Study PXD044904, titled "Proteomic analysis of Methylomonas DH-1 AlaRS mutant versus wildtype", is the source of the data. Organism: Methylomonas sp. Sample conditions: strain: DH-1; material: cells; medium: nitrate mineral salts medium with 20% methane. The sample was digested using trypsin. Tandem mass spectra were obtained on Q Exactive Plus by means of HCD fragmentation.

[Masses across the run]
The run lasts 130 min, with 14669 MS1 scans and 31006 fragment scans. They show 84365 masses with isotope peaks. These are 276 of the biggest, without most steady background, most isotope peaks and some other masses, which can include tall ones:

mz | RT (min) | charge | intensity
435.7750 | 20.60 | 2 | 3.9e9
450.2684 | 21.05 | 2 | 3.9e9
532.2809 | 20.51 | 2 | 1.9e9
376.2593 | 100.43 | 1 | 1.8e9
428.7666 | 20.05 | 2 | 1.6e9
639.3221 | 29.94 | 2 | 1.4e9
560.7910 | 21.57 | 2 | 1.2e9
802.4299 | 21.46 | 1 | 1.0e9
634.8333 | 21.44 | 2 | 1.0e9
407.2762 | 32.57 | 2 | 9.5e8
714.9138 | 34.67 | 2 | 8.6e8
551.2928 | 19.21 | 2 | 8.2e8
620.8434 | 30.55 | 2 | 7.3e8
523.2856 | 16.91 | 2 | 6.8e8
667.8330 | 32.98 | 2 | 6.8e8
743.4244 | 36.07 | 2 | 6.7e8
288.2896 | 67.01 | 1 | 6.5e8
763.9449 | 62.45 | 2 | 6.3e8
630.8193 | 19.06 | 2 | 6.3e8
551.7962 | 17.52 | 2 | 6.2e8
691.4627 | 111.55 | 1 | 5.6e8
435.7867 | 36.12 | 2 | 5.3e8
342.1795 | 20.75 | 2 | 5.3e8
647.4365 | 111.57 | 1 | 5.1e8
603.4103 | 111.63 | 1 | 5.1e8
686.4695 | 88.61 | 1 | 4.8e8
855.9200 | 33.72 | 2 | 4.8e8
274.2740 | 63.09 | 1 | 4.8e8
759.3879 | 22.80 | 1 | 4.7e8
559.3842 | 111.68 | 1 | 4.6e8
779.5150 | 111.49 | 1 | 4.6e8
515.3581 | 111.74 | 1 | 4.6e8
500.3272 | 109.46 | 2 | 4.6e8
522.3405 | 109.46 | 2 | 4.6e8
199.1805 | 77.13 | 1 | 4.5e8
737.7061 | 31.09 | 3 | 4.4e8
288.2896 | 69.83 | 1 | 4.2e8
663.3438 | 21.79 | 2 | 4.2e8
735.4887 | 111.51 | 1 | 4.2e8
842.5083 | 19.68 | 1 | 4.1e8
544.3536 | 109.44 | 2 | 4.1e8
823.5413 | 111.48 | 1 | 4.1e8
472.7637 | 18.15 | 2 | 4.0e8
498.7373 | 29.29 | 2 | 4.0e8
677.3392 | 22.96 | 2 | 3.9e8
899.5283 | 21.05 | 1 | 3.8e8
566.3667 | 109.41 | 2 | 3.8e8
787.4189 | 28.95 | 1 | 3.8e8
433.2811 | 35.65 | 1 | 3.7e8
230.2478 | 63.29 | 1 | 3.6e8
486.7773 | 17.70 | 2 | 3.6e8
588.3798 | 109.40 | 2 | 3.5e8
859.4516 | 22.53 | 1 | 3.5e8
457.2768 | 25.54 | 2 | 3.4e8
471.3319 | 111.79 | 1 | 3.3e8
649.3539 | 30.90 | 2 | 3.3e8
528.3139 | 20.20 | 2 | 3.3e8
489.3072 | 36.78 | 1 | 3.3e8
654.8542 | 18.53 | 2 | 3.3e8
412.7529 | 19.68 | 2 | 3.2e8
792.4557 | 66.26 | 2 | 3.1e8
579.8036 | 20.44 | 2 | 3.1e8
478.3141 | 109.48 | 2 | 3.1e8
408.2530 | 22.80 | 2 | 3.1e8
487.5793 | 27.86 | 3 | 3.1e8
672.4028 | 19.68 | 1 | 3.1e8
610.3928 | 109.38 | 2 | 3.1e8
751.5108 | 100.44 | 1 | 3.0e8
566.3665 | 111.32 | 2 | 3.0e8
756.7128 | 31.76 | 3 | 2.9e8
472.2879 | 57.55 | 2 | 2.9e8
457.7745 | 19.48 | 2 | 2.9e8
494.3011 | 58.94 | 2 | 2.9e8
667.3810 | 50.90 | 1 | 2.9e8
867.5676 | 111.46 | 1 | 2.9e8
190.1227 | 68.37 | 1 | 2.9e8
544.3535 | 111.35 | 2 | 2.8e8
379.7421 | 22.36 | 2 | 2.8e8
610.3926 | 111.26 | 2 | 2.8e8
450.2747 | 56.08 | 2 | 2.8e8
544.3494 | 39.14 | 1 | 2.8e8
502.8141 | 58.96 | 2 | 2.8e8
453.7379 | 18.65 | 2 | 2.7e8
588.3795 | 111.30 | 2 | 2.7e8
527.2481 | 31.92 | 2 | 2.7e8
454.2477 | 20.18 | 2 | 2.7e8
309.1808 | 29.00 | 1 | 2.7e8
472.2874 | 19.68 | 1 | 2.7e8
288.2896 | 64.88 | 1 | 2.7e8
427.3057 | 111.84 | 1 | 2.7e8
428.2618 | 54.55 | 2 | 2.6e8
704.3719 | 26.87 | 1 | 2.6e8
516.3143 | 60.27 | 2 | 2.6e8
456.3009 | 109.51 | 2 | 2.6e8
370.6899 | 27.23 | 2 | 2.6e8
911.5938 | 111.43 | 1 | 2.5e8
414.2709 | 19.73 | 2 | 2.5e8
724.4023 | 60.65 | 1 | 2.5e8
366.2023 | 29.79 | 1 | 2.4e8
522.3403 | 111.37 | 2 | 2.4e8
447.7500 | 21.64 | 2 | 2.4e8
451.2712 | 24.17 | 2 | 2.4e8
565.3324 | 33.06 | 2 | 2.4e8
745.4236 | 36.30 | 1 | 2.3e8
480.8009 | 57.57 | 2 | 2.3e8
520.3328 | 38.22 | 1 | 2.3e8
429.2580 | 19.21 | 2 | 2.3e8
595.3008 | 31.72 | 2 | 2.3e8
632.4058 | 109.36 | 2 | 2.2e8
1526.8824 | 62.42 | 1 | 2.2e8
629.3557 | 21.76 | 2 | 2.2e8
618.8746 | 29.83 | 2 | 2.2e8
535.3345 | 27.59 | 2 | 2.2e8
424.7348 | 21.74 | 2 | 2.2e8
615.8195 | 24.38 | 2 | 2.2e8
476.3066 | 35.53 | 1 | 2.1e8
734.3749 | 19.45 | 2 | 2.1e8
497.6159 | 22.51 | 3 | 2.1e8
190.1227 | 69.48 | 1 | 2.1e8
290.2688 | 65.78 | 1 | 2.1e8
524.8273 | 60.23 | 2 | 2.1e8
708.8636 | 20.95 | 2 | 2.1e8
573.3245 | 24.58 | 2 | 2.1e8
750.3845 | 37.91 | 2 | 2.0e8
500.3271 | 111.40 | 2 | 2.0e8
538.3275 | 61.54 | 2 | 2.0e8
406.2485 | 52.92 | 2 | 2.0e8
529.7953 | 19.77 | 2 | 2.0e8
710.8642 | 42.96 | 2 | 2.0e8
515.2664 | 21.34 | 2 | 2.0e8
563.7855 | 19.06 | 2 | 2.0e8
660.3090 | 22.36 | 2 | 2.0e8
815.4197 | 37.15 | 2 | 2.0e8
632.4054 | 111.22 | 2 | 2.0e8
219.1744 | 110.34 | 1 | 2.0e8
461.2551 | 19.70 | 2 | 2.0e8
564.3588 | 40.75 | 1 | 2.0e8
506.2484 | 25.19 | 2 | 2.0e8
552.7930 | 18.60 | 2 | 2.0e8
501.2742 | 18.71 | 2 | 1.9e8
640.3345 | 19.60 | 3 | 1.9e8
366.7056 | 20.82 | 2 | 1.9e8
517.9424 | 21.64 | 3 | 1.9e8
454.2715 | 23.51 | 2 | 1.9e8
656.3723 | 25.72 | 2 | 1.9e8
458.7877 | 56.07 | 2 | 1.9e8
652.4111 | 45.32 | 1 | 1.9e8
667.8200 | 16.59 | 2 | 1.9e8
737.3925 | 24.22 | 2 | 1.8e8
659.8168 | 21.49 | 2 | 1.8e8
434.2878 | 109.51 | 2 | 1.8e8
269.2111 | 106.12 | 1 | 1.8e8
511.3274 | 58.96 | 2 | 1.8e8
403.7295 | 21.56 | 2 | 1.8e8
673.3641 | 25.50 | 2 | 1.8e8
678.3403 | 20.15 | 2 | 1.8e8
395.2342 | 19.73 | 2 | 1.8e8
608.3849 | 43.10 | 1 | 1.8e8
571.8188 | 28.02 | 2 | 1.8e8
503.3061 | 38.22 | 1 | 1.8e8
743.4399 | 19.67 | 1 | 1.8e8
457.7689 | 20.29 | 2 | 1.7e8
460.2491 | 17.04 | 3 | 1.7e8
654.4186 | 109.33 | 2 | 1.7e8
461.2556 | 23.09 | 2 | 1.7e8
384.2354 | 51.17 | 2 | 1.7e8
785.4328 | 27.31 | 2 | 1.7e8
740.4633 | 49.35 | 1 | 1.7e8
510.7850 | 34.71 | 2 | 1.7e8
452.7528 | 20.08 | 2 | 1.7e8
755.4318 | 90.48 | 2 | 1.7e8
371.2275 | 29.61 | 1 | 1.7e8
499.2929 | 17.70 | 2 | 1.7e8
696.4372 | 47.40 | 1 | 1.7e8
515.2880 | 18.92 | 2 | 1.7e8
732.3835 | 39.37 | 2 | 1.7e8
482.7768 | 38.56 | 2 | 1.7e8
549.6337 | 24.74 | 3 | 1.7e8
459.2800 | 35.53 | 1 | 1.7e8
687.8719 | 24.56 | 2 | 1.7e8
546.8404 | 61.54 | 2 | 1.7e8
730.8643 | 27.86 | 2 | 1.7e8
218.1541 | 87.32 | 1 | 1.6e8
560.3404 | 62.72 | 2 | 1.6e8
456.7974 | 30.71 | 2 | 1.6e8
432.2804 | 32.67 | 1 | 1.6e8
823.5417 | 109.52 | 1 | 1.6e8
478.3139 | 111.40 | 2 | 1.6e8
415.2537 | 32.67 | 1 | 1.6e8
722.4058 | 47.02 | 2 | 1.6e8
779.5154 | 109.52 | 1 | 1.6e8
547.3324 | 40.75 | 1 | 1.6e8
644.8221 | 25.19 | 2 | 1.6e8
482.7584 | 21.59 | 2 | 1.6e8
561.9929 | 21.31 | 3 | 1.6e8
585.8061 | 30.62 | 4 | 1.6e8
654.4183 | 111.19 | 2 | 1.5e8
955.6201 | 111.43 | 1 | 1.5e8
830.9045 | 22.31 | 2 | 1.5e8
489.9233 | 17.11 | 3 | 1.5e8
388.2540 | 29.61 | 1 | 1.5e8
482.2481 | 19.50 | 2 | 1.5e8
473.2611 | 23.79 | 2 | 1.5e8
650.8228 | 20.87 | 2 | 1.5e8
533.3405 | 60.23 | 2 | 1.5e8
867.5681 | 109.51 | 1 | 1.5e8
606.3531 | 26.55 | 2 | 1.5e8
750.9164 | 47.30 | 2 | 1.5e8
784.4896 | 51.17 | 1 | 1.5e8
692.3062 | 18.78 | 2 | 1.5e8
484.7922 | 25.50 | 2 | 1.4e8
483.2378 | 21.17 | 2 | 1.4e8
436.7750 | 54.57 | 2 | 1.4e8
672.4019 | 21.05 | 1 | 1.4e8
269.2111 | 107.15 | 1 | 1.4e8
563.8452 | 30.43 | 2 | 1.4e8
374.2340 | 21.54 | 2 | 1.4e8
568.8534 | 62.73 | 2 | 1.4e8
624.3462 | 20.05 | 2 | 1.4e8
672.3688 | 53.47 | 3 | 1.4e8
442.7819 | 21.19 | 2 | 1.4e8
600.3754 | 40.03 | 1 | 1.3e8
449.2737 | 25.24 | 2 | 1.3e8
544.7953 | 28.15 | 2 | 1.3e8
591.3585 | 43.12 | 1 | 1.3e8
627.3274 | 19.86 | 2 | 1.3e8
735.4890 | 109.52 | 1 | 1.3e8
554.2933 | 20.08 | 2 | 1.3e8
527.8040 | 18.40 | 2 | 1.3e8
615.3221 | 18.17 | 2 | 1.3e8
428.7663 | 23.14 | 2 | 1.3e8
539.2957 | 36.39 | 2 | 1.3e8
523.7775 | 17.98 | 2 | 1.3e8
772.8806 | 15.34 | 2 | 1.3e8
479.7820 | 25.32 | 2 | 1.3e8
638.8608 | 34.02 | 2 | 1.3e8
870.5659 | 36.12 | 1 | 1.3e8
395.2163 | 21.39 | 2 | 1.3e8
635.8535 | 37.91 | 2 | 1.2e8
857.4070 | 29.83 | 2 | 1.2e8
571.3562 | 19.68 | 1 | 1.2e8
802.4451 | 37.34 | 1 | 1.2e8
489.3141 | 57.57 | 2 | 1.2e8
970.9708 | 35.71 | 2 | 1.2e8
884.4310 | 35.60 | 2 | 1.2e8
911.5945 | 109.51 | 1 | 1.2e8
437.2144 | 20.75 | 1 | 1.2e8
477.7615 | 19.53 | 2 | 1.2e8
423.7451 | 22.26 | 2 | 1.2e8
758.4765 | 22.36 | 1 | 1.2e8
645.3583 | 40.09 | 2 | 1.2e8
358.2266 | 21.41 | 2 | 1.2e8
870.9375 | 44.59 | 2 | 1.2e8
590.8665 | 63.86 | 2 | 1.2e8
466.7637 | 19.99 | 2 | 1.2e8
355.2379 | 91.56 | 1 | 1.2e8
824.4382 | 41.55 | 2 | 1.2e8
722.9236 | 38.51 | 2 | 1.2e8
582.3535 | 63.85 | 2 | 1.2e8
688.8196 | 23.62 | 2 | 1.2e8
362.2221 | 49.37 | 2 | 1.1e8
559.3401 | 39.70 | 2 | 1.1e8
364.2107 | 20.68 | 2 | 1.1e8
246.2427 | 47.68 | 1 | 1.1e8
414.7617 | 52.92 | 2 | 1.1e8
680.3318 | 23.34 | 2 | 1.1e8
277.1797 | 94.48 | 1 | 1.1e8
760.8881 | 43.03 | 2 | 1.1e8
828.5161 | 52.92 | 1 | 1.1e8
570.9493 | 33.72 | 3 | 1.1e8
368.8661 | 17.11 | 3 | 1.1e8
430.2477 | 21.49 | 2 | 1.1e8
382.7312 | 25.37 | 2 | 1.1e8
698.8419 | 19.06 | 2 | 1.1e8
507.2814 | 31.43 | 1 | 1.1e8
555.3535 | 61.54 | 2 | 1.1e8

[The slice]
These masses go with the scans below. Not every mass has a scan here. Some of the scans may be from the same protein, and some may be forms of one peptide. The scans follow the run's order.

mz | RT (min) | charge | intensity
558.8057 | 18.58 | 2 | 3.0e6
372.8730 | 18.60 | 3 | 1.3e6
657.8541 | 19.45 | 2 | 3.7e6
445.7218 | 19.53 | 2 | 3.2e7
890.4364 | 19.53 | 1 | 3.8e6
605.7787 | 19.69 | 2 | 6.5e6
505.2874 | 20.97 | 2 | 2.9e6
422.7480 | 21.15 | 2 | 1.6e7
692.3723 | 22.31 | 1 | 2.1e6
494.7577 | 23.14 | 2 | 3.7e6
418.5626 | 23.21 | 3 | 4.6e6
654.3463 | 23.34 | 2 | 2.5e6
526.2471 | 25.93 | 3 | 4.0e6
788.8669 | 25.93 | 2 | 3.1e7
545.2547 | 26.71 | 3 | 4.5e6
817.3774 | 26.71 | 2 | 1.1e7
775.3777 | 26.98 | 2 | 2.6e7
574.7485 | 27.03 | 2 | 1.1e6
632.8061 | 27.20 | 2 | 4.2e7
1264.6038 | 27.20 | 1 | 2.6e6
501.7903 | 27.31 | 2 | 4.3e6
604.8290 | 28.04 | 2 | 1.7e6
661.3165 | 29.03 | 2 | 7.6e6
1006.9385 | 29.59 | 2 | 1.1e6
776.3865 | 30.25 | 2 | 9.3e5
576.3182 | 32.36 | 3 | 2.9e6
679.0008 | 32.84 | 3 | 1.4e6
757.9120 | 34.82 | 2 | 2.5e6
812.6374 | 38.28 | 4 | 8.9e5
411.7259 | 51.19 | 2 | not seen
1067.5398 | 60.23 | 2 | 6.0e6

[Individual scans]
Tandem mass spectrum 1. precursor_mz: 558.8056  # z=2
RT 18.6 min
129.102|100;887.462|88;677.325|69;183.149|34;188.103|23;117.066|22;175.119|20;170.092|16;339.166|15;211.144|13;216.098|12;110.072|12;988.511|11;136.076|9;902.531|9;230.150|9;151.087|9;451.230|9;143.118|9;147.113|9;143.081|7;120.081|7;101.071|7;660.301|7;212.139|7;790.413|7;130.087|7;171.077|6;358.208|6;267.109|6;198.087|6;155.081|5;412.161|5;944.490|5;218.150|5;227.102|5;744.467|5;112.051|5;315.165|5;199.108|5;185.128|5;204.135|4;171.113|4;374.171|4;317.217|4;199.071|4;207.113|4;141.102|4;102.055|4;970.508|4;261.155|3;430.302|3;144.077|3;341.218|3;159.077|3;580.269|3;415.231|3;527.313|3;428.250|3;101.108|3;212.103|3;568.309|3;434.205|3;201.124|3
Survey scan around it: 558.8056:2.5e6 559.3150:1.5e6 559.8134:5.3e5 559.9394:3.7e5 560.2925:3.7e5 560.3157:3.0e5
Peptide call: KTPLPEFER (0.99)
Peak identities: {"y1": 175.119, "y3": 451.230, "y4": 580.269, "y5": 677.325, "y5++": 339.166, "y6": 790.413, "y7": 887.462, "y8": 988.511, "b2": 230.150, "y3-NH3": 434.205, "y5-NH3": 660.301, "y8-H2O": 970.508, "b2-H2O": 212.139, "a1": 101.108, "PEF internal": 374.171, "imm(E)": 102.055, "imm(F)": 120.081}

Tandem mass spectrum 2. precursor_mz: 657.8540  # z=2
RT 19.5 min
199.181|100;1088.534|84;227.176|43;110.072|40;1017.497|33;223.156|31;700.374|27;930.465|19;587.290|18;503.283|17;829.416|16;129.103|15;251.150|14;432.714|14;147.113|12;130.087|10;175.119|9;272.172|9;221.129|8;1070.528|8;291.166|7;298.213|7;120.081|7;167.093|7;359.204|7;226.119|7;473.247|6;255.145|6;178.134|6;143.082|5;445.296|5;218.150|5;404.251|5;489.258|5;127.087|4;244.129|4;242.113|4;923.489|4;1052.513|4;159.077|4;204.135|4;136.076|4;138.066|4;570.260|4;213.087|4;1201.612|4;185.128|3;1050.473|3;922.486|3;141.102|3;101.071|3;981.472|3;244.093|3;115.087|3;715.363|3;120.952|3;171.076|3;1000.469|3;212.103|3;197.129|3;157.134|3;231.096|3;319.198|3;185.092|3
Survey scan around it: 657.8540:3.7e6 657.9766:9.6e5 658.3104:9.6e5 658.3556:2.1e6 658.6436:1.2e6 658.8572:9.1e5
Peptide call: LIASTELNNSPR (0.99)
Peak identities: {"y1": 175.119, "y2": 272.172, "y3": 359.204, "y4": 473.247, "y5": 587.290, "y6": 700.374, "y7": 829.416, "y8": 930.465, "y9": 1017.497, "y10": 1088.534, "y11": 1201.612, "b2": 227.176, "b3": 298.213, "y2-NH3": 255.145, "y5-NH3": 570.260, "y9-NH3": 1000.469, "y10-H2O": 1070.528, "a2": 199.181, "IA-CO internal": 157.134, "AS internal": 159.077, "SP internal": 185.092, "IA internal": 185.128, "TE-H2O internal": 213.087, "TE internal": 231.096}

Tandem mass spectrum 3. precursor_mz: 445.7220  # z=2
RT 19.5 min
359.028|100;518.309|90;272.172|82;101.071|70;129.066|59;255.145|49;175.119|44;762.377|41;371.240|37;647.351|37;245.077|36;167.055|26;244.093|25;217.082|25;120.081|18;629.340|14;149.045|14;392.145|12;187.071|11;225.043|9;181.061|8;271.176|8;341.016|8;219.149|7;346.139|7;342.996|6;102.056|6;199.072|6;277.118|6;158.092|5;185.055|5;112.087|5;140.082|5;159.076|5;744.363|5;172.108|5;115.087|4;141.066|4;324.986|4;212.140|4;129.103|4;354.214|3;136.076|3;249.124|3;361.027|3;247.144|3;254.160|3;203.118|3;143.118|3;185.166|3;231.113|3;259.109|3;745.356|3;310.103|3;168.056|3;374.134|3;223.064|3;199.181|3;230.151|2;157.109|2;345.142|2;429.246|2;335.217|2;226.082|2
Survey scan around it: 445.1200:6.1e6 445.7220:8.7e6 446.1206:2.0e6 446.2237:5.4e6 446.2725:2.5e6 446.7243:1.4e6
Peptide call: GADEFVPR (0.99)
Peak identities: {"y1": 175.119, "y2": 272.172, "y3": 371.240, "y4": 518.309, "y5": 647.351, "y6": 762.377, "b2": 129.066, "b3": 244.093, "y1-H2O": 157.109, "y1-NH3": 158.092, "y2-H2O": 254.160, "y2-NH3": 255.145, "y3-NH3": 354.214, "y5-H2O": 629.340, "y6-H2O": 744.363, "y6-NH3": 745.356, "b3-H2O": 226.082, "a2": 101.071, "AD-CO internal": 159.076, "AD internal": 187.071, "DE-CO internal": 217.082, "FV-CO internal": 219.149, "DE internal": 245.077, "FV internal": 247.144, "EF-CO internal": 249.124, "EF-H2O internal": 259.109, "EF internal": 277.118, "DEF-H2O internal": 374.134, "DEF internal": 392.145, "imm(E)": 102.056, "imm(R-NH3)": 112.087, "imm(F)": 120.081}

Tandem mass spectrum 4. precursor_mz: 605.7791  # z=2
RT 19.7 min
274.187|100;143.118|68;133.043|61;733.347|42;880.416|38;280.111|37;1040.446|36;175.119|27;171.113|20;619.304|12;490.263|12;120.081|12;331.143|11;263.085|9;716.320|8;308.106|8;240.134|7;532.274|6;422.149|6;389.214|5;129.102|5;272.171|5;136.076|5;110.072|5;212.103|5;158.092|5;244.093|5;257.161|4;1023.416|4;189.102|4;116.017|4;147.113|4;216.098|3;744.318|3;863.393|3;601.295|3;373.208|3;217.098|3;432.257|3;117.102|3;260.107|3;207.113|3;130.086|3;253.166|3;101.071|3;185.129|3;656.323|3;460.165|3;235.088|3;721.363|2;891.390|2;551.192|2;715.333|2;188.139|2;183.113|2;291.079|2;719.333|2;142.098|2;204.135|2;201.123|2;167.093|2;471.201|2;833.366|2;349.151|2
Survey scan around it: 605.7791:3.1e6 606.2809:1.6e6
Peptide call: AVC[+57.0215]FNETDVR (0.99)
Peak identities: {"y1": 175.119, "y2": 274.187, "y3": 389.214, "y4": 490.263, "y5": 619.304, "y6": 733.347, "y7": 880.416, "y8": 1040.446, "b2": 171.113, "b3": 331.143, "y1-NH3": 158.092, "y2-NH3": 257.161, "y5-H2O": 601.295, "y6-H2O": 715.333, "y6-NH3": 716.320, "y7-NH3": 863.393, "y8-NH3": 1023.416, "a2": 143.118, "NE-CO internal": 216.098, "NE internal": 244.093, "VC[+57.0215] internal": 260.107, "C[+57.0215]F-CO internal": 280.111, "C[+57.0215]F internal": 308.106, "C[+57.0215]FN internal": 422.149, "NETD internal": 460.165, "C[+57.0215]FNE internal": 551.192, "imm(F)": 120.081, "imm(C(cam))": 133.043}

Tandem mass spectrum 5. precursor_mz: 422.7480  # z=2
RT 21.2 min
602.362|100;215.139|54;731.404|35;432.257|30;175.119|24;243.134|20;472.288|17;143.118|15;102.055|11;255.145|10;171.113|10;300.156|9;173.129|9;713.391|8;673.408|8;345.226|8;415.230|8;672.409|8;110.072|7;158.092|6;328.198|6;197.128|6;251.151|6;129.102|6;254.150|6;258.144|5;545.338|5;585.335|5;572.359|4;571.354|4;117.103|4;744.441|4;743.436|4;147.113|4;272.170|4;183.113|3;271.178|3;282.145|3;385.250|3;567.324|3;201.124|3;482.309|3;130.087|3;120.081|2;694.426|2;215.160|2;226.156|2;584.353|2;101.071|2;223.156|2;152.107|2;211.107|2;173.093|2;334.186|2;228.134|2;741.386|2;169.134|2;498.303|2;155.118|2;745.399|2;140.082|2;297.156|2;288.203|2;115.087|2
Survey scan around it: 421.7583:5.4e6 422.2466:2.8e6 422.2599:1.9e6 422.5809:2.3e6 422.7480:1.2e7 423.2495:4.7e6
Peptide call: LEGISGLR (0.99)
Peak identities: {"y1": 175.119, "y2": 288.203, "y3": 345.226, "y4": 432.257, "y5": 545.338, "y6": 602.362, "y7": 731.404, "b2": 243.134, "b3": 300.156, "y1-NH3": 158.092, "y2-NH3": 271.178, "y3-NH3": 328.198, "y4-NH3": 415.230, "y6-H2O": 584.353, "y6-NH3": 585.335, "y7-H2O": 713.391, "b3-H2O": 282.145, "a2": 215.139, "GI-CO internal": 143.118, "GI internal": 171.113, "IS-CO internal": 173.129, "IS-H2O internal": 183.113, "IS internal": 201.124, "GIS internal": 258.144, "imm(E)": 102.055}

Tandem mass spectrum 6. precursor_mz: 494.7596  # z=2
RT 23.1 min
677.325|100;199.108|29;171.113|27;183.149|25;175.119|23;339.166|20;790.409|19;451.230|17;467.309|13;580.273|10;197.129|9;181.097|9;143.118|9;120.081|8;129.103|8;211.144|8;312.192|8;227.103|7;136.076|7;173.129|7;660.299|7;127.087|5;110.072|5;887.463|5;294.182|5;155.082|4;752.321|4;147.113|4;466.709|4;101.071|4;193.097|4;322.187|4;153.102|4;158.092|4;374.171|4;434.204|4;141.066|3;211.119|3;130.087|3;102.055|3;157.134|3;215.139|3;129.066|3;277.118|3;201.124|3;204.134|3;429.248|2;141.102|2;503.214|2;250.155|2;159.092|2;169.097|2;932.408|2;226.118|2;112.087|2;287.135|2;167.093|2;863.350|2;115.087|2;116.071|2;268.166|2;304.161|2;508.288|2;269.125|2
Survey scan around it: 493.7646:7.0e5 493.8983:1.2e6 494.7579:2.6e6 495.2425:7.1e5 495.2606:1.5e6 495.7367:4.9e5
Relative to scan 1, this peptide measures about 128.09 Da lighter. Shared peaks include scan 1's y1, y3, y4, y5, y5++, y6 and y7.
Peptide call: TPLPEFER (0.99)
Peak identities: {"y1": 175.119, "y2": 304.161, "y3": 451.230, "y4": 580.273, "y5": 677.325, "y5++": 339.166, "y6": 790.409, "y7": 887.463, "b2": 199.108, "b3": 312.192, "y1-NH3": 158.092, "y2-NH3": 287.135, "y3-NH3": 434.204, "y5-NH3": 660.299, "b2-H2O": 181.097, "b3-H2O": 294.182, "a2": 171.113, "PL-CO internal": 183.149, "PL internal": 211.144, "PE internal": 227.103, "EF internal": 277.118, "PEF internal": 374.171, "PEFE internal": 503.214, "imm(E)": 102.055, "imm(R-NH3)": 112.087, "imm(F)": 120.081}

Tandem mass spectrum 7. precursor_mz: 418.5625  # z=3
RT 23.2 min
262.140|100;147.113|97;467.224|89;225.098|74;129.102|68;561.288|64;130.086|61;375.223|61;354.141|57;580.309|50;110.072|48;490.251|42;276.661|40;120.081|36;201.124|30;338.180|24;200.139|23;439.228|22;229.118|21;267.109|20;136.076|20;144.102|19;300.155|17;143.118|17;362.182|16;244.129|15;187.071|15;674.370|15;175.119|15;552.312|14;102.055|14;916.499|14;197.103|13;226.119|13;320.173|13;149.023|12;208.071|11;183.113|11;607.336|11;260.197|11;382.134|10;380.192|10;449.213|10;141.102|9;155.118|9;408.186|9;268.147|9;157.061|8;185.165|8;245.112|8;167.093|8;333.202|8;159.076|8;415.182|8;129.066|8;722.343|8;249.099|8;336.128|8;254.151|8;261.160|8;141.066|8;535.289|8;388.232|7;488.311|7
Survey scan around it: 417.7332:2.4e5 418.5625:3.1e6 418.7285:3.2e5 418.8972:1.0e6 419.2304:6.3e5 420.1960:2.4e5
Peptide call: ISHELLADLDK (0.99)
Peak identities: {"y1": 147.113, "y2": 262.140, "y3": 375.223, "y4": 490.251, "y5": 561.288, "y6": 674.370, "y8": 916.499, "b2": 201.124, "b3": 338.180, "b4": 467.224, "b5": 580.309, "y1-H2O": 129.102, "y1-NH3": 130.086, "y2-H2O": 244.129, "y2-NH3": 245.112, "b2-H2O": 183.113, "b3-H2O": 320.173, "b4-H2O": 449.213, "a4": 439.228, "a5": 552.312, "AD-CO internal": 159.076, "AD internal": 187.071, "SH-CO internal": 197.103, "SH internal": 225.098, "DL internal": 229.118, "HE-H2O internal": 249.099, "HE internal": 267.109, "LAD internal": 300.155, "SHE-H2O internal": 336.128, "SHE internal": 354.141, "HEL-H2O internal": 362.182, "HEL internal": 380.192, "ADLD internal": 415.182, "imm(E)": 102.055, "imm(H)": 110.072}

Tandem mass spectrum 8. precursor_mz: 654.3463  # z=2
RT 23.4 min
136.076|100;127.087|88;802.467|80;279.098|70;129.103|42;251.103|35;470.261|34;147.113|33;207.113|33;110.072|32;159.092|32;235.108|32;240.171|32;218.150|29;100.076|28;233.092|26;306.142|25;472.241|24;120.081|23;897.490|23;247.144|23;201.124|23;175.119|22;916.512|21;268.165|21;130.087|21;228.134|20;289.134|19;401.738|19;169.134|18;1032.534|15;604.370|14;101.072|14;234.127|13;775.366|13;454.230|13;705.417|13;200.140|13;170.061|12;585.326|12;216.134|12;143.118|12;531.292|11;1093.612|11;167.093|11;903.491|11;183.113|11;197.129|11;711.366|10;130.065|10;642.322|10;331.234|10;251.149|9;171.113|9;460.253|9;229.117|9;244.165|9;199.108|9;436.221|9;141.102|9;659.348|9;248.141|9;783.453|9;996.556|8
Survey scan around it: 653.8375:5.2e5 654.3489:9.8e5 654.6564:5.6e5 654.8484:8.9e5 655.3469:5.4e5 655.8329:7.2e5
Peptide call: YDINPTTTAIAK (0.99)
Peak identities: {"y1": 147.113, "y2": 218.150, "y3": 331.234, "y6": 604.370, "y7": 705.417, "y8": 802.467, "y8++": 401.738, "y9": 916.512, "b2": 279.098, "y1-H2O": 129.103, "y1-NH3": 130.087, "y2-H2O": 200.140, "y2-NH3": 201.124, "a2": 251.103, "PTTTA internal": 472.241, "PTTTAI internal": 585.326, "imm(Y)": 136.076}

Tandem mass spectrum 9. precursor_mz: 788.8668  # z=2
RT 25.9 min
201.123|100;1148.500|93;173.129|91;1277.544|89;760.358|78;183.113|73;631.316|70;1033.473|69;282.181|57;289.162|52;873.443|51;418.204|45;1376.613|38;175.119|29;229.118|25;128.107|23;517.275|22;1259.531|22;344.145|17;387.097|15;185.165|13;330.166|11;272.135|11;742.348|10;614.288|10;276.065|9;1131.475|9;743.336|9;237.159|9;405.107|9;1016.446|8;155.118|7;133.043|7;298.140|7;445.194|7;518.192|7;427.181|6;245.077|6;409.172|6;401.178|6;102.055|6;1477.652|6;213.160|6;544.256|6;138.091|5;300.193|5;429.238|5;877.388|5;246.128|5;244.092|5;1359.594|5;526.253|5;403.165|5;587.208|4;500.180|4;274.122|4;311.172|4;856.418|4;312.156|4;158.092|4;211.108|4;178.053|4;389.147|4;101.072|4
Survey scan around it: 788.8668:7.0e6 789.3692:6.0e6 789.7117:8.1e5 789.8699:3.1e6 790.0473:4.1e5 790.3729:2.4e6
Peptide call: VTVEDC[+57.0215]LENVENR (0.99)
Peak identities: {"y1": 175.119, "y2": 289.162, "y3": 418.204, "y4": 517.275, "y5": 631.316, "y6": 760.358, "y7": 873.443, "y8": 1033.473, "y9": 1148.500, "y10": 1277.544, "y11": 1376.613, "y12": 1477.652, "b2": 201.123, "b3": 300.193, "b4": 429.238, "b5": 544.256, "y1-NH3": 158.092, "y2-NH3": 272.135, "y3-NH3": 401.178, "y5-NH3": 614.288, "y6-H2O": 742.348, "y6-NH3": 743.336, "y7-NH3": 856.418, "y8-NH3": 1016.446, "y9-NH3": 1131.475, "y10-H2O": 1259.531, "y11-NH3": 1359.594, "b2-H2O": 183.113, "b3-H2O": 282.181, "b5-H2O": 526.253, "a2": 173.129, "VE-H2O internal": 211.108, "VE internal": 229.118, "EN internal": 244.092, "ED internal": 245.077, "C[+57.0215]L-CO internal": 246.128, "C[+57.0215]L internal": 274.122, "DC[+57.0215] internal": 276.065, "TVE-H2O internal": 312.156, "TVE internal": 330.166, "VED internal": 344.145, "EDC[+57.0215]-H2O internal": 387.097, "DC[+57.0215]L internal": 389.147, "C[+57.0215]LE internal": 403.165, "EDC[+57.0215] internal": 405.107, "TVED internal": 445.194, "EDC[+57.0215]L internal": 518.192, "imm(E)": 102.055, "imm(C(cam))": 133.043}

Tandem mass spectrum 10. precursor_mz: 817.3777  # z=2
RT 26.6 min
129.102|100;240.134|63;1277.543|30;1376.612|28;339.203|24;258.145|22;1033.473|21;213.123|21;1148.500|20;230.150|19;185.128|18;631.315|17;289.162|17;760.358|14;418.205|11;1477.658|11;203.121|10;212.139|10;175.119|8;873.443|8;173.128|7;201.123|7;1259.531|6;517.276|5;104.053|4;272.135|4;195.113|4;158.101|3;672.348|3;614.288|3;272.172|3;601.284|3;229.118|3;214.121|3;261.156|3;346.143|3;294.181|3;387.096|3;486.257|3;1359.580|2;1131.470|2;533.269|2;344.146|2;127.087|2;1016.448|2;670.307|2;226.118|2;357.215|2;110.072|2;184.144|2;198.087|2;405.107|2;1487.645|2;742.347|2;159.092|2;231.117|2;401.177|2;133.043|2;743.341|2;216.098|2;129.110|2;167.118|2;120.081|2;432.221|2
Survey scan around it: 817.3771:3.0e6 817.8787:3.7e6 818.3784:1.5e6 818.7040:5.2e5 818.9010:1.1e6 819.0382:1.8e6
Against scan 9, the neutral mass is about 57.02 Da heavier. Recurring here: that scan's y5, y6, y7, y8, y9, y10, y11 and y12. Moved by the same mass: that scan's b2 to 258.145, b3 to 357.215, b4 to 486.257, b5 to 601.284.
Peptide call: [+57.0215]-VTVEDC[+57.0215]LENVENR (0.85)
Peak identities: {"y1": 175.119, "y2": 289.162, "y3": 418.205, "y4": 517.276, "y5": 631.315, "y6": 760.358, "y7": 873.443, "y8": 1033.473, "y9": 1148.500, "y10": 1277.543, "y11": 1376.612, "y12": 1477.658, "b2": 258.145, "b3": 357.215, "b4": 486.257, "b5": 601.284, "y2-NH3": 272.135, "y3-NH3": 401.177, "y5-NH3": 614.288, "y6-H2O": 742.347, "y8-NH3": 1016.448, "y9-NH3": 1131.470, "y10-H2O": 1259.531, "y11-NH3": 1359.580, "b2-H2O": 240.134, "b3-H2O": 339.203, "a1": 129.102, "a2": 230.150, "TV-CO internal": 173.128, "TV internal": 201.123, "VE internal": 229.118, "VED internal": 344.146, "EDC[+57.0215]-H2O internal": 387.096, "EDC[+57.0215] internal": 405.107, "imm(C(cam))": 133.043}

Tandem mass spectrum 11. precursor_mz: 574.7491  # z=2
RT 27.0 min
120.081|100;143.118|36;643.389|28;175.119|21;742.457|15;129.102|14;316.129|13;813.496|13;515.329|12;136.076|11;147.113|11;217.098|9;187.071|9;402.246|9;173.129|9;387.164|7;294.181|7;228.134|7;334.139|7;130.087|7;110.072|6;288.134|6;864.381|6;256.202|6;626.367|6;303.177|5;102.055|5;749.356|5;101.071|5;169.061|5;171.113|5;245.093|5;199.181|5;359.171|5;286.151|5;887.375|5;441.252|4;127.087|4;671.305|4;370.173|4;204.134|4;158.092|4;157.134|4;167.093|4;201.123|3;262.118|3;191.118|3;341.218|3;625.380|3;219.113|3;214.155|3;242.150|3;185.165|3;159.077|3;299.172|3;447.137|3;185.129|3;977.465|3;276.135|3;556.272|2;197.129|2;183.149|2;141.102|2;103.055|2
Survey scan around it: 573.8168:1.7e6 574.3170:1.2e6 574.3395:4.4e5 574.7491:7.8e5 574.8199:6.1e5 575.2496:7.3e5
Peptide call: FNSEDDFFK (0.99)
Peak identities: {"y1": 147.113, "y2": 294.181, "y3": 441.252, "y4": 556.272, "y5": 671.305, "y7": 887.375, "b2": 262.118, "y1-H2O": 129.102, "y1-NH3": 130.087, "b2-NH3": 245.093, "SEDD internal": 447.137, "imm(E)": 102.055, "imm(F)": 120.081}

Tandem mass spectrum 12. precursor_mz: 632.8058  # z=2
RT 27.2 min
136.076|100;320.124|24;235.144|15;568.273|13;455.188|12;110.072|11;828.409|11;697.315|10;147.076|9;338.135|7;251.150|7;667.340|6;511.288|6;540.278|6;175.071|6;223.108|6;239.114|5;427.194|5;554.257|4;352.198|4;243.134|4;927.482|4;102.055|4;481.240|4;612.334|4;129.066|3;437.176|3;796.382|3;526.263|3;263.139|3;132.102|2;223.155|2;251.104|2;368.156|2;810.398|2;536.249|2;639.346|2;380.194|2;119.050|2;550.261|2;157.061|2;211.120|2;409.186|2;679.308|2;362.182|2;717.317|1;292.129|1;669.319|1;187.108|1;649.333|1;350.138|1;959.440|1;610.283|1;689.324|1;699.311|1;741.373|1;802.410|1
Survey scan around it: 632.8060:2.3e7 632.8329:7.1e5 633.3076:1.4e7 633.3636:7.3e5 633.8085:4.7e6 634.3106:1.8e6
Peptide call: SSYVSETHLEI (0.98)
Peak identities: {"y1": 132.102, "y4": 511.288, "y5": 612.334, "y6": 741.373, "y7": 828.409, "y8": 927.482, "b2": 175.071, "b3": 338.135, "y2-H2O": 243.134, "y7-H2O": 810.398, "b2-H2O": 157.061, "b3-H2O": 320.124, "a2": 147.076, "VS internal": 187.108, "TH-CO internal": 211.120, "SY-CO internal": 223.108, "HL-CO internal": 223.155, "YV-CO internal": 235.144, "TH internal": 239.114, "SY internal": 251.104, "HL internal": 251.150, "YV internal": 263.139, "THL internal": 352.198, "HLE-H2O internal": 362.182, "ETH internal": 368.156, "HLE internal": 380.194, "SETH internal": 455.188, "ETHL internal": 481.240, "imm(E)": 102.055, "imm(H)": 110.072, "imm(Y)": 136.076}

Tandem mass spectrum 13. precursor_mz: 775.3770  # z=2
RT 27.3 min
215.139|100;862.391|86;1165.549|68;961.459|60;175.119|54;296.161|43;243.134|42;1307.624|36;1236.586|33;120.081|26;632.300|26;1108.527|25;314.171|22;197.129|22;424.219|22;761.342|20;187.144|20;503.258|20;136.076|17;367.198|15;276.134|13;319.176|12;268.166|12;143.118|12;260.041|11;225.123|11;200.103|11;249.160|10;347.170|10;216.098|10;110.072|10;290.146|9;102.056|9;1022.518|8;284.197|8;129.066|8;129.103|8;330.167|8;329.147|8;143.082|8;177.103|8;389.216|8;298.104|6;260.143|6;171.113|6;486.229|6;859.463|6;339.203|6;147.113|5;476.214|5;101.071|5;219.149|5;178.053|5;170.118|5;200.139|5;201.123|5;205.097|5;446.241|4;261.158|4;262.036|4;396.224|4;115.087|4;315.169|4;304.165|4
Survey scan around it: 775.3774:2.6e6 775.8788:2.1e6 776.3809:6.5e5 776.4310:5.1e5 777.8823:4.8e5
Peptide call: EIAAGFVTEENVDR (0.99)
Peak identities: {"y1": 175.119, "y2": 290.146, "y3": 389.216, "y4": 503.258, "y5": 632.300, "y6": 761.342, "y7": 862.391, "y8": 961.459, "y9": 1108.527, "y10": 1165.549, "y11": 1236.586, "y12": 1307.624, "b2": 243.134, "b3": 314.171, "y4-NH3": 486.229, "b2-H2O": 225.123, "b3-H2O": 296.161, "b4-H2O": 367.198, "b5-H2O": 424.219, "a1": 102.056, "a2": 215.139, "AG-CO internal": 101.071, "AA-CO internal": 115.087, "AG internal": 129.066, "AA internal": 143.082, "GF-CO internal": 177.103, "AAG internal": 200.103, "VT internal": 201.123, "GF internal": 205.097, "AGF internal": 276.134, "GFV internal": 304.165, "NVD internal": 329.147, "VTE internal": 330.167, "AAGF internal": 347.170, "imm(F)": 120.081}

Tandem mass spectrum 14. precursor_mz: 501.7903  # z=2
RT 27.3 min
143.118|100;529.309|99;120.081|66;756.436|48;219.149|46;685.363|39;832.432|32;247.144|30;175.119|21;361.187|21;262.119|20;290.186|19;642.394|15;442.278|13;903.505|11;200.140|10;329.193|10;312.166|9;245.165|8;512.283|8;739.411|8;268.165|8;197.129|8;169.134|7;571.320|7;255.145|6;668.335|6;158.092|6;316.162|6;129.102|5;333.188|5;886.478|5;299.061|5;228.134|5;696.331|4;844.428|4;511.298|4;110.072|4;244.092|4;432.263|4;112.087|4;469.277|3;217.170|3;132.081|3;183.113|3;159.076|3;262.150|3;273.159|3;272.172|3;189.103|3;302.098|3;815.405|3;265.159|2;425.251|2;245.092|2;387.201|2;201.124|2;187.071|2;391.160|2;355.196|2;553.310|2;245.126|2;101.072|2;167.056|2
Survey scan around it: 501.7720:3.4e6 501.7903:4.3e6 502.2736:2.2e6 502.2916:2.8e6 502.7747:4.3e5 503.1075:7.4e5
Peptide call: VFNLPVASR (0.99)
Peak identities: {"y1": 175.119, "y2": 262.150, "y3": 333.188, "y5": 529.309, "y5++": 265.159, "y6": 642.394, "y7": 756.436, "y8": 903.505, "b2": 247.144, "b3": 361.187, "b5": 571.320, "y1-NH3": 158.092, "y2-NH3": 245.126, "y3-NH3": 316.162, "y5-H2O": 511.298, "y5-NH3": 512.283, "y7-NH3": 739.411, "y8-NH3": 886.478, "b5-H2O": 553.310, "a2": 219.149, "AS internal": 159.076, "PV-CO internal": 169.134, "PV internal": 197.129, "NL-CO internal": 200.140, "NL internal": 228.134, "FN internal": 262.119, "PVA internal": 268.165, "PVAS internal": 355.196, "imm(R-NH3)": 112.087, "imm(F)": 120.081}

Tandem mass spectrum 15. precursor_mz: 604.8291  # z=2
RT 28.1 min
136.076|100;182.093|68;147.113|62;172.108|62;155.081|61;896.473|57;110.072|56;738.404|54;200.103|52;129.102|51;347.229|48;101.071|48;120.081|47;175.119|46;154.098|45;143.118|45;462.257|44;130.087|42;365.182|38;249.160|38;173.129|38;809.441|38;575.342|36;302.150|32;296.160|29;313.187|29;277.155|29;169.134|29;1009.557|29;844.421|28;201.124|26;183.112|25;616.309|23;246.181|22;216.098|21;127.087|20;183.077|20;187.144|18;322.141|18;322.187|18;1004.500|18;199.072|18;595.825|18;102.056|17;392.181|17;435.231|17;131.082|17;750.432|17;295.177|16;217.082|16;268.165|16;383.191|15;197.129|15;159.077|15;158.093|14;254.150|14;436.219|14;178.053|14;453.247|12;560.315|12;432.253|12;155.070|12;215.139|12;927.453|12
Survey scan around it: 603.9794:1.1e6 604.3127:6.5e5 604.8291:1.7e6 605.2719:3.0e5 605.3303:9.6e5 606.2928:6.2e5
Peptide call: QALSAYLDTVK (0.99)
Peak identities: {"y1": 147.113, "y2": 246.181, "y3": 347.229, "y4": 462.257, "y5": 575.342, "y6": 738.404, "y7": 809.441, "y8": 896.473, "y9": 1009.557, "b2": 200.103, "b3": 313.187, "y1-H2O": 129.102, "y1-NH3": 130.087, "b2-H2O": 182.093, "b2-NH3": 183.077, "b3-H2O": 295.177, "b3-NH3": 296.160, "b4-NH3": 383.191, "b5-H2O": 453.247, "b6-H2O": 616.309, "b8-H2O": 844.421, "a1": 101.071, "a2": 172.108, "prec-H2O++": 595.825, "SA-CO internal": 131.082, "SA internal": 159.077, "LS-CO internal": 173.129, "LS-H2O internal": 183.112, "DT-H2O internal": 199.072, "LS internal": 201.124, "DT internal": 217.082, "YL-CO internal": 249.160, "YL internal": 277.155, "SAY internal": 322.141, "YLD internal": 392.181, "imm(Y)": 136.076}

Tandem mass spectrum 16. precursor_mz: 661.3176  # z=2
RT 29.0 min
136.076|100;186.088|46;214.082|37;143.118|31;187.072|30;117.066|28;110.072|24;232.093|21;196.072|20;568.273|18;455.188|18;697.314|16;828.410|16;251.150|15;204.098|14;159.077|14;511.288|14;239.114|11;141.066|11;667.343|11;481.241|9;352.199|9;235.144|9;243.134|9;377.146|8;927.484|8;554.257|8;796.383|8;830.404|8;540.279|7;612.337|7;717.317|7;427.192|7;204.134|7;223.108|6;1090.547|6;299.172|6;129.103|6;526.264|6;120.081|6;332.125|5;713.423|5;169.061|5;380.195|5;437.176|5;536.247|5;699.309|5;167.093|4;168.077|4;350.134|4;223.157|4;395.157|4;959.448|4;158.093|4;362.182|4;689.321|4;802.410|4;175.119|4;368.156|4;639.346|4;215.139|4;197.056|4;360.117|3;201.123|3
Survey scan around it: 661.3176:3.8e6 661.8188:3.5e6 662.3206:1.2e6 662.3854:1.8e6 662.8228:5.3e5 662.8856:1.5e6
Against scan 12, the neutral mass is about 57.02 Da heavier. Shared peaks include scan 12's y4, y5, y7 and y8. Moved by the same mass: that scan's b2 to 232.093, b3 to 395.157.
Peptide call: [+57.0215]-SSYVSETHLEI (0.70)
Peak identities: {"y4": 511.288, "y5": 612.337, "y7": 828.410, "y8": 927.484, "y9": 1090.547, "b2": 232.093, "b3": 395.157, "y2-H2O": 243.134, "b2-H2O": 214.082, "b3-H2O": 377.146, "a1": 117.066, "a2": 204.098, "HL-CO internal": 223.157, "TH internal": 239.114, "HL internal": 251.150, "THL internal": 352.199, "HLE-H2O internal": 362.182, "ETH internal": 368.156, "HLE internal": 380.195, "SETH internal": 455.188, "ETHL internal": 481.241, "imm(H)": 110.072, "imm(Y)": 136.076}

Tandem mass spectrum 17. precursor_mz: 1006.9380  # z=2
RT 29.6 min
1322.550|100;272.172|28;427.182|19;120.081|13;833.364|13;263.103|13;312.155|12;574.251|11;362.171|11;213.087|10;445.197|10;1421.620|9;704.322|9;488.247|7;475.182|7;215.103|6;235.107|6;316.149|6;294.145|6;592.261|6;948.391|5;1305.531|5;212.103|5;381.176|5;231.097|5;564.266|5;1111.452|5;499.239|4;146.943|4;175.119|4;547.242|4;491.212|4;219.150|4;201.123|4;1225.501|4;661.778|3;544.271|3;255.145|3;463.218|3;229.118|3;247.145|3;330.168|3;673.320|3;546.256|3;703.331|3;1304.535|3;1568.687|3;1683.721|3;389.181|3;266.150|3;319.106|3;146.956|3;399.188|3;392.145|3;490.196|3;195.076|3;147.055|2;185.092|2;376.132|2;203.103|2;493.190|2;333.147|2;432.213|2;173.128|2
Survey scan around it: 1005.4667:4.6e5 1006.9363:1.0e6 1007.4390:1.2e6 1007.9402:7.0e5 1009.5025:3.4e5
Peptide call: ETVDFVPNYDESESEPR (0.99)
Peak identities: {"y1": 175.119, "y2": 272.172, "y4": 488.247, "y6": 704.322, "y7": 833.364, "y8": 948.391, "y9": 1111.452, "y10": 1225.501, "y11": 1322.550, "y11++": 661.778, "y12": 1421.620, "y13": 1568.687, "y14": 1683.721, "b2": 231.097, "b3": 330.168, "b4": 445.197, "b5": 592.261, "y2-NH3": 255.145, "y11-H2O": 1304.535, "y11-NH3": 1305.531, "b2-H2O": 213.087, "b3-H2O": 312.155, "b4-H2O": 427.182, "b5-H2O": 574.251, "b6-H2O": 673.320, "a2": 203.103, "a5": 564.266, "TV-CO internal": 173.128, "TV internal": 201.123, "PN internal": 212.103, "VD internal": 215.103, "FV-CO internal": 219.150, "DF-CO internal": 235.107, "FV internal": 247.145, "DF internal": 263.103, "TVD internal": 316.149, "VDF internal": 362.171, "TVDF internal": 463.218, "PNYD internal": 490.196, "imm(F)": 120.081}

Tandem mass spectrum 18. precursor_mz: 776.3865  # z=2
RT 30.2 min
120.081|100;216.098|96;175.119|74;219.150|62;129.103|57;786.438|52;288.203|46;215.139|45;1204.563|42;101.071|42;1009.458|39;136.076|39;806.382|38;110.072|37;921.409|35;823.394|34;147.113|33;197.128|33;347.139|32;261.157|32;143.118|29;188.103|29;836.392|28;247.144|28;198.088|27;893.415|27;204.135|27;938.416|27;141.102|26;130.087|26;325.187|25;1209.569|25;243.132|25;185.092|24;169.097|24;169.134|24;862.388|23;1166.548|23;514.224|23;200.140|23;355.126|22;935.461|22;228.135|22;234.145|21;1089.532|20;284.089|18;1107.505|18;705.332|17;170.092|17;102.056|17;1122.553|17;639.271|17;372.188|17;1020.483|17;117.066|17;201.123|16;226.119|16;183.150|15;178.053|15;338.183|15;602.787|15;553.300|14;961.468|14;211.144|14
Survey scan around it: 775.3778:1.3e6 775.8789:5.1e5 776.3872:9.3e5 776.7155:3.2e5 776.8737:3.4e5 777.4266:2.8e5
Peptide call: VFTDSTDPLNIDSK (0.25); EIAAGFVTEENVDR with an M+2 precursor (0.20)
More than one peptide fits the precursor and some of the fragments.
Peak identities, taking the likeliest candidate: {"y1": 147.113, "y2": 234.145, "y7": 786.438, "y10": 1089.532, "y11": 1204.563, "y11++": 602.787, "b2": 247.144, "y1-H2O": 129.103, "y1-NH3": 130.087, "a2": 219.150, "PLN internal": 325.187, "PLNID internal": 553.300, "imm(F)": 120.081}

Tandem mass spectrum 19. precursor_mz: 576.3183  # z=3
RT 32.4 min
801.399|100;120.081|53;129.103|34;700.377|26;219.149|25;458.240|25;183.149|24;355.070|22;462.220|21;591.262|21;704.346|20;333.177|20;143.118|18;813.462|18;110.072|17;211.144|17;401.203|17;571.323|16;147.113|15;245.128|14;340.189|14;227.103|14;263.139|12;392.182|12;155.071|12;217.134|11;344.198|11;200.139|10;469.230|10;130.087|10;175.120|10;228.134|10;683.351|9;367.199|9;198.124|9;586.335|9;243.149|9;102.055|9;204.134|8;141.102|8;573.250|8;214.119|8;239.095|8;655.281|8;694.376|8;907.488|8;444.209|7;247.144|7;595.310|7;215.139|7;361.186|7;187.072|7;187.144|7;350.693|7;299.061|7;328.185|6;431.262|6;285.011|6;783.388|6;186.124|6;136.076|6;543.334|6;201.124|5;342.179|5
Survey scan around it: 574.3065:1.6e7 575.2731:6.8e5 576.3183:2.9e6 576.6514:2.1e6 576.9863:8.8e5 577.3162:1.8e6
Peptide call: [+57.0215]-GKPFVNLLPLEEGEK (0.60)
Peak identities: {"y1": 147.113, "y3": 333.177, "y4": 462.220, "y5": 591.262, "y6": 704.346, "y7": 801.399, "y7++": 401.203, "y12++": 694.376, "b5": 586.335, "b6": 700.377, "b6++": 350.693, "b7": 813.462, "y1-H2O": 129.103, "y1-NH3": 130.087, "y4-H2O": 444.209, "y5-H2O": 573.250, "y7-H2O": 783.388, "b6-NH3": 683.351, "b6-NH3++": 342.179, "LP-CO internal": 183.149, "VN-CO internal": 186.124, "EG internal": 187.072, "NL-CO internal": 200.139, "LP internal": 211.144, "VN internal": 214.119, "PF-CO internal": 217.134, "FV-CO internal": 219.149, "NL internal": 228.134, "PF internal": 245.128, "FV internal": 247.144, "PLE internal": 340.189, "PFV internal": 344.198, "FVN internal": 361.186, "PFVN internal": 458.240, "PLEE internal": 469.230, "PFVNL internal": 571.323, "imm(E)": 102.055, "imm(F)": 120.081}

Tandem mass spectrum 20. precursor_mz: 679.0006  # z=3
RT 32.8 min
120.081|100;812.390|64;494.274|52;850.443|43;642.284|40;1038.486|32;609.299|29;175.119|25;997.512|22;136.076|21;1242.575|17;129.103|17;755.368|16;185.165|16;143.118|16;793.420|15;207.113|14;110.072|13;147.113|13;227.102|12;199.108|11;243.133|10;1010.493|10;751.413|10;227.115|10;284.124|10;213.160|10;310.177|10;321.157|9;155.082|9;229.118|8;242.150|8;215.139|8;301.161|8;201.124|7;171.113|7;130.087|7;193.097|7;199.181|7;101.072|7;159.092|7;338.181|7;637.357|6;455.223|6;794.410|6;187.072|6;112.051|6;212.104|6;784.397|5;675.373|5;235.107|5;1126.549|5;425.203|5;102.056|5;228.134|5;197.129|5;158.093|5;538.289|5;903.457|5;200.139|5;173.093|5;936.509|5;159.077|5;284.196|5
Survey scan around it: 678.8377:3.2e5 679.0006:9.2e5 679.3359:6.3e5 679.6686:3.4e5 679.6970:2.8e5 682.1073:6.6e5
Peptide call: [+57.0215]-SRPEDLGPEFGLADGVYR (0.65)
Peak identities: {"y1": 175.119, "y2": 338.181, "y4": 494.274, "y5": 609.299, "y7": 793.420, "y8": 850.443, "y9": 997.512, "y10": 1126.549, "b2": 301.161, "b5": 642.284, "b6": 755.368, "b7": 812.390, "b8++": 455.223, "b9": 1038.486, "b11": 1242.575, "y1-NH3": 158.093, "y2-NH3": 321.157, "a7": 784.397, "a9": 1010.493, "LG-CO internal": 143.118, "GP internal": 155.082, "AD-CO internal": 159.077, "LG internal": 171.113, "AD internal": 187.072, "PE-CO internal": 199.108, "DL-CO internal": 201.124, "PE internal": 227.102, "DL internal": 229.118, "GLA internal": 242.150, "GPE internal": 284.124, "imm(E)": 102.056, "imm(F)": 120.081, "imm(Y)": 136.076}

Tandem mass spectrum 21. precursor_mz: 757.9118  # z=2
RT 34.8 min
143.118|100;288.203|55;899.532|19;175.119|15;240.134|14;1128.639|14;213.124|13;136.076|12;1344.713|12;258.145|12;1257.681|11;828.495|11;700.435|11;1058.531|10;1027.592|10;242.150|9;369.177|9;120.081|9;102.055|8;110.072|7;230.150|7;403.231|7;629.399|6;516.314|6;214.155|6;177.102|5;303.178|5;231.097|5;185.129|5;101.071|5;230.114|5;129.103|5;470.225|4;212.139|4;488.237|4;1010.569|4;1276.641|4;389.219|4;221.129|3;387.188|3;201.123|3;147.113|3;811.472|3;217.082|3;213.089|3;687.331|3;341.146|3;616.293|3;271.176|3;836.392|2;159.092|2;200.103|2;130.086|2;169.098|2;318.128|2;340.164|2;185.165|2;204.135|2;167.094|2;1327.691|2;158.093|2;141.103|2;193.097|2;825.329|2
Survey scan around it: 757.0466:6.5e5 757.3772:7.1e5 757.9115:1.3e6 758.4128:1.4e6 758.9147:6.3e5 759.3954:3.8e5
Peptide call: [+57.0215]-LSETQAQAILDLR (0.85)
Peak identities: {"y1": 175.119, "y2": 288.203, "y3": 403.231, "y4": 516.314, "y5": 629.399, "y6": 700.435, "y7": 828.495, "y8": 899.532, "y9": 1027.592, "y10": 1128.639, "y11": 1257.681, "y12": 1344.713, "b2": 258.145, "b3": 387.188, "b4": 488.237, "b5": 616.293, "b6": 687.331, "y1-NH3": 158.093, "y2-NH3": 271.176, "y7-NH3": 811.472, "y9-NH3": 1010.569, "y12-NH3": 1327.691, "b2-H2O": 240.134, "b3-H2O": 369.177, "b4-H2O": 470.225, "a1": 143.118, "a2": 230.150, "AI internal": 185.129, "QA internal": 200.103, "ET-H2O internal": 213.089, "SE internal": 217.082, "TQ internal": 230.114, "ET internal": 231.097, "SET internal": 318.128, "imm(Q)": 101.071, "imm(E)": 102.055}

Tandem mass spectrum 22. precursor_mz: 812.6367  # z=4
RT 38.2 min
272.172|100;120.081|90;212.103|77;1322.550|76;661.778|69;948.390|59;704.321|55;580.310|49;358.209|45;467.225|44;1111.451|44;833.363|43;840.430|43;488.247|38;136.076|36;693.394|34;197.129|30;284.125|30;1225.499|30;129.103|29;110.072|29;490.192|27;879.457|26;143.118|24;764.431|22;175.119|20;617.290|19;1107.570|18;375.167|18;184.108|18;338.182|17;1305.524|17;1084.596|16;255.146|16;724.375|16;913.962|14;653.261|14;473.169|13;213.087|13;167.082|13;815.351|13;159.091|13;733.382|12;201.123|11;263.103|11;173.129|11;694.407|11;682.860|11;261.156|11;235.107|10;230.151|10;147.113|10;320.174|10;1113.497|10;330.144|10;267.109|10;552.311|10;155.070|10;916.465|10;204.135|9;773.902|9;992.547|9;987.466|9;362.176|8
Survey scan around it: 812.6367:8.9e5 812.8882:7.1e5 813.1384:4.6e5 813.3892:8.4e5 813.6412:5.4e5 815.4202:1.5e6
Relative to scan 17, the neutral mass is about 1234.66 Da heavier. Shared peaks include scan 17's y4, y6, y7, y8, y9, y10, y11 and y11++.
Peptide call: IAH[+15.9949]ELLADLDKETVDFVPNYDESESEPR (0.70)
Peak identities: {"y1": 175.119, "y2": 272.172, "y4": 488.247, "y5": 617.290, "y6": 704.321, "y7": 833.363, "y8": 948.390, "y9": 1111.451, "y10": 1225.499, "y11": 1322.550, "y11++": 661.778, "b3": 338.182, "b4": 467.225, "b5": 580.310, "b6": 693.394, "b7": 764.431, "b8": 879.457, "b9": 992.547, "b10": 1107.570, "b12++": 682.860, "b13++": 733.382, "b15++": 840.430, "b16++": 913.962, "y2-NH3": 255.146, "y7-H2O": 815.351, "y11-NH3": 1305.524, "y11-NH3++": 653.261, "b3-H2O": 320.174, "b13-H2O++": 724.375, "b14-H2O++": 773.902, "a5": 552.311, "TV-CO internal": 173.129, "PN-CO internal": 184.108, "VP internal": 197.129, "TV internal": 201.123, "PN internal": 212.103, "DF-CO internal": 235.107, "DF internal": 263.103, "PNY internal": 375.167, "PNYD internal": 490.192, "imm(H)": 110.072, "imm(F)": 120.081, "imm(Y)": 136.076}

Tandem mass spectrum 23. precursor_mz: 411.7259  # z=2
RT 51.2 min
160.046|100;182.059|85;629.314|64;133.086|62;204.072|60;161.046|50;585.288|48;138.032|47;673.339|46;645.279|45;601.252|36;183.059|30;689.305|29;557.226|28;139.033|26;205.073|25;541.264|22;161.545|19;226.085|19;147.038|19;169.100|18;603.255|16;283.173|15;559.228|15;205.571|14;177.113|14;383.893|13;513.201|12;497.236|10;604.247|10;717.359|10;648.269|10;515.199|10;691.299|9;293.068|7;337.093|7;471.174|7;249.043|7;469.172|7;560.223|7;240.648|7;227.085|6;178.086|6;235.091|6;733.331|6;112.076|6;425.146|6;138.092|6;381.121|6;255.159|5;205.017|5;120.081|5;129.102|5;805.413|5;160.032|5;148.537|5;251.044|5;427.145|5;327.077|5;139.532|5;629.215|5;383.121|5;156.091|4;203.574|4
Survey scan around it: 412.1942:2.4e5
Peptide call: unassigned

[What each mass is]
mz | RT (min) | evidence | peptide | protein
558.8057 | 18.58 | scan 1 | KTPLPEFER | gyrA
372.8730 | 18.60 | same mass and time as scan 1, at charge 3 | KTPLPEFER | gyrA
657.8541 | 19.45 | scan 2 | LIASTELNNSPR | Carboxypeptidase regulatory-like domain-containing protein (A0A177NSL4)
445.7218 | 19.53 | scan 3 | GADEFVPR | rpoZ
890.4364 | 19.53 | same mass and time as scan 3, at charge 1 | GADEFVPR | rpoZ
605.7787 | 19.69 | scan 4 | AVC[+57.0215]FNETDVR | gyrA
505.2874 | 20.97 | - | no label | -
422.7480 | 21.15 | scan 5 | LEGISGLR | gyrA
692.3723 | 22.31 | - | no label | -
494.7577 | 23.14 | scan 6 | TPLPEFER | gyrA
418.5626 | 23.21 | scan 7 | ISHELLADLDK | a variant or close relative of gyrA
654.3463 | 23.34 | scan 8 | YDINPTTTAIAK | Carboxypeptidase regulatory-like domain-containing protein (A0A177NSL4)
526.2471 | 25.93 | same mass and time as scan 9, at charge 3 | VTVEDC[+57.0215]LENVENR | rpoZ
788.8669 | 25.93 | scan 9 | VTVEDC[+57.0215]LENVENR | rpoZ
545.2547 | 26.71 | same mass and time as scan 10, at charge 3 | [+57.0215]-VTVEDC[+57.0215]LENVENR | rpoZ
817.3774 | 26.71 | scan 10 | [+57.0215]-VTVEDC[+57.0215]LENVENR | rpoZ
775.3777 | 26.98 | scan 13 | EIAAGFVTEENVDR | rpoZ
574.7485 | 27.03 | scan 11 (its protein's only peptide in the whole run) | FNSEDDFFK | Uncharacterized protein DUF3240 (A0ABY2CGQ9) (rests on one peptide)
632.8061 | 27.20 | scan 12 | SSYVSETHLEI | rpoZ
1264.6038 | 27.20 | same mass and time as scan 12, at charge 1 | SSYVSETHLEI | rpoZ
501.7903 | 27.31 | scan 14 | VFNLPVASR | gyrA
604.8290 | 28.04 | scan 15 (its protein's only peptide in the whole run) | QALSAYLDTVK | Anti-sigma B factor antagonist (A0A291IJ93) (rests on one peptide)
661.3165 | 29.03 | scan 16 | [+57.0215]-SSYVSETHLEI (uncertain) | rpoZ, if the peptide is right
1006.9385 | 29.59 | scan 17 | ETVDFVPNYDESESEPR | gyrA
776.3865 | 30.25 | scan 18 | VFTDSTDPLNIDSK (only a guess) | -
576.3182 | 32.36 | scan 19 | [+57.0215]-GKPFVNLLPLEEGEK (uncertain) | gyrA, if the peptide is right
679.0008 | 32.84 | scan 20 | [+57.0215]-SRPEDLGPEFGLADGVYR (uncertain) | gyrA, if the peptide is right
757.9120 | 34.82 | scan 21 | [+57.0215]-LSETQAQAILDLR | gyrA
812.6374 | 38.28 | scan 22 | IAH[+15.9949]ELLADLDKETVDFVPNYDESESEPR (uncertain) | gyrA, if the peptide is right
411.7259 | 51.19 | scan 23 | no label | -
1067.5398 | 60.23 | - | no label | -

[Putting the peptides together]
- Scans 1, 4, 5, 6, 7, 14, 17 and 21: 8 peptides of DNA gyrase subunit A (gyrA, A0A177N841, Methylomonas koyamae) or of its close relatives. Scans 19, 20 and 22 may belong here too.
- Scans 2 and 8: 2 peptides of Carboxypeptidase regulatory-like domain-containing protein (A1507_05280, A0A177NSL4, Methylomonas koyamae). These scans cover residues 74-85 and 121-132 of its 177 residues.
- Scans 3, 9, 10, 12 and 13: 4 peptides of DNA-directed RNA polymerase subunit omega (rpoZ, A0A291IIE0, Methylomonas koyamae). These scans cover residues 4-16, 33-40, 52-65 and 69-79 of its 79 residues. Scan 16 may belong here too.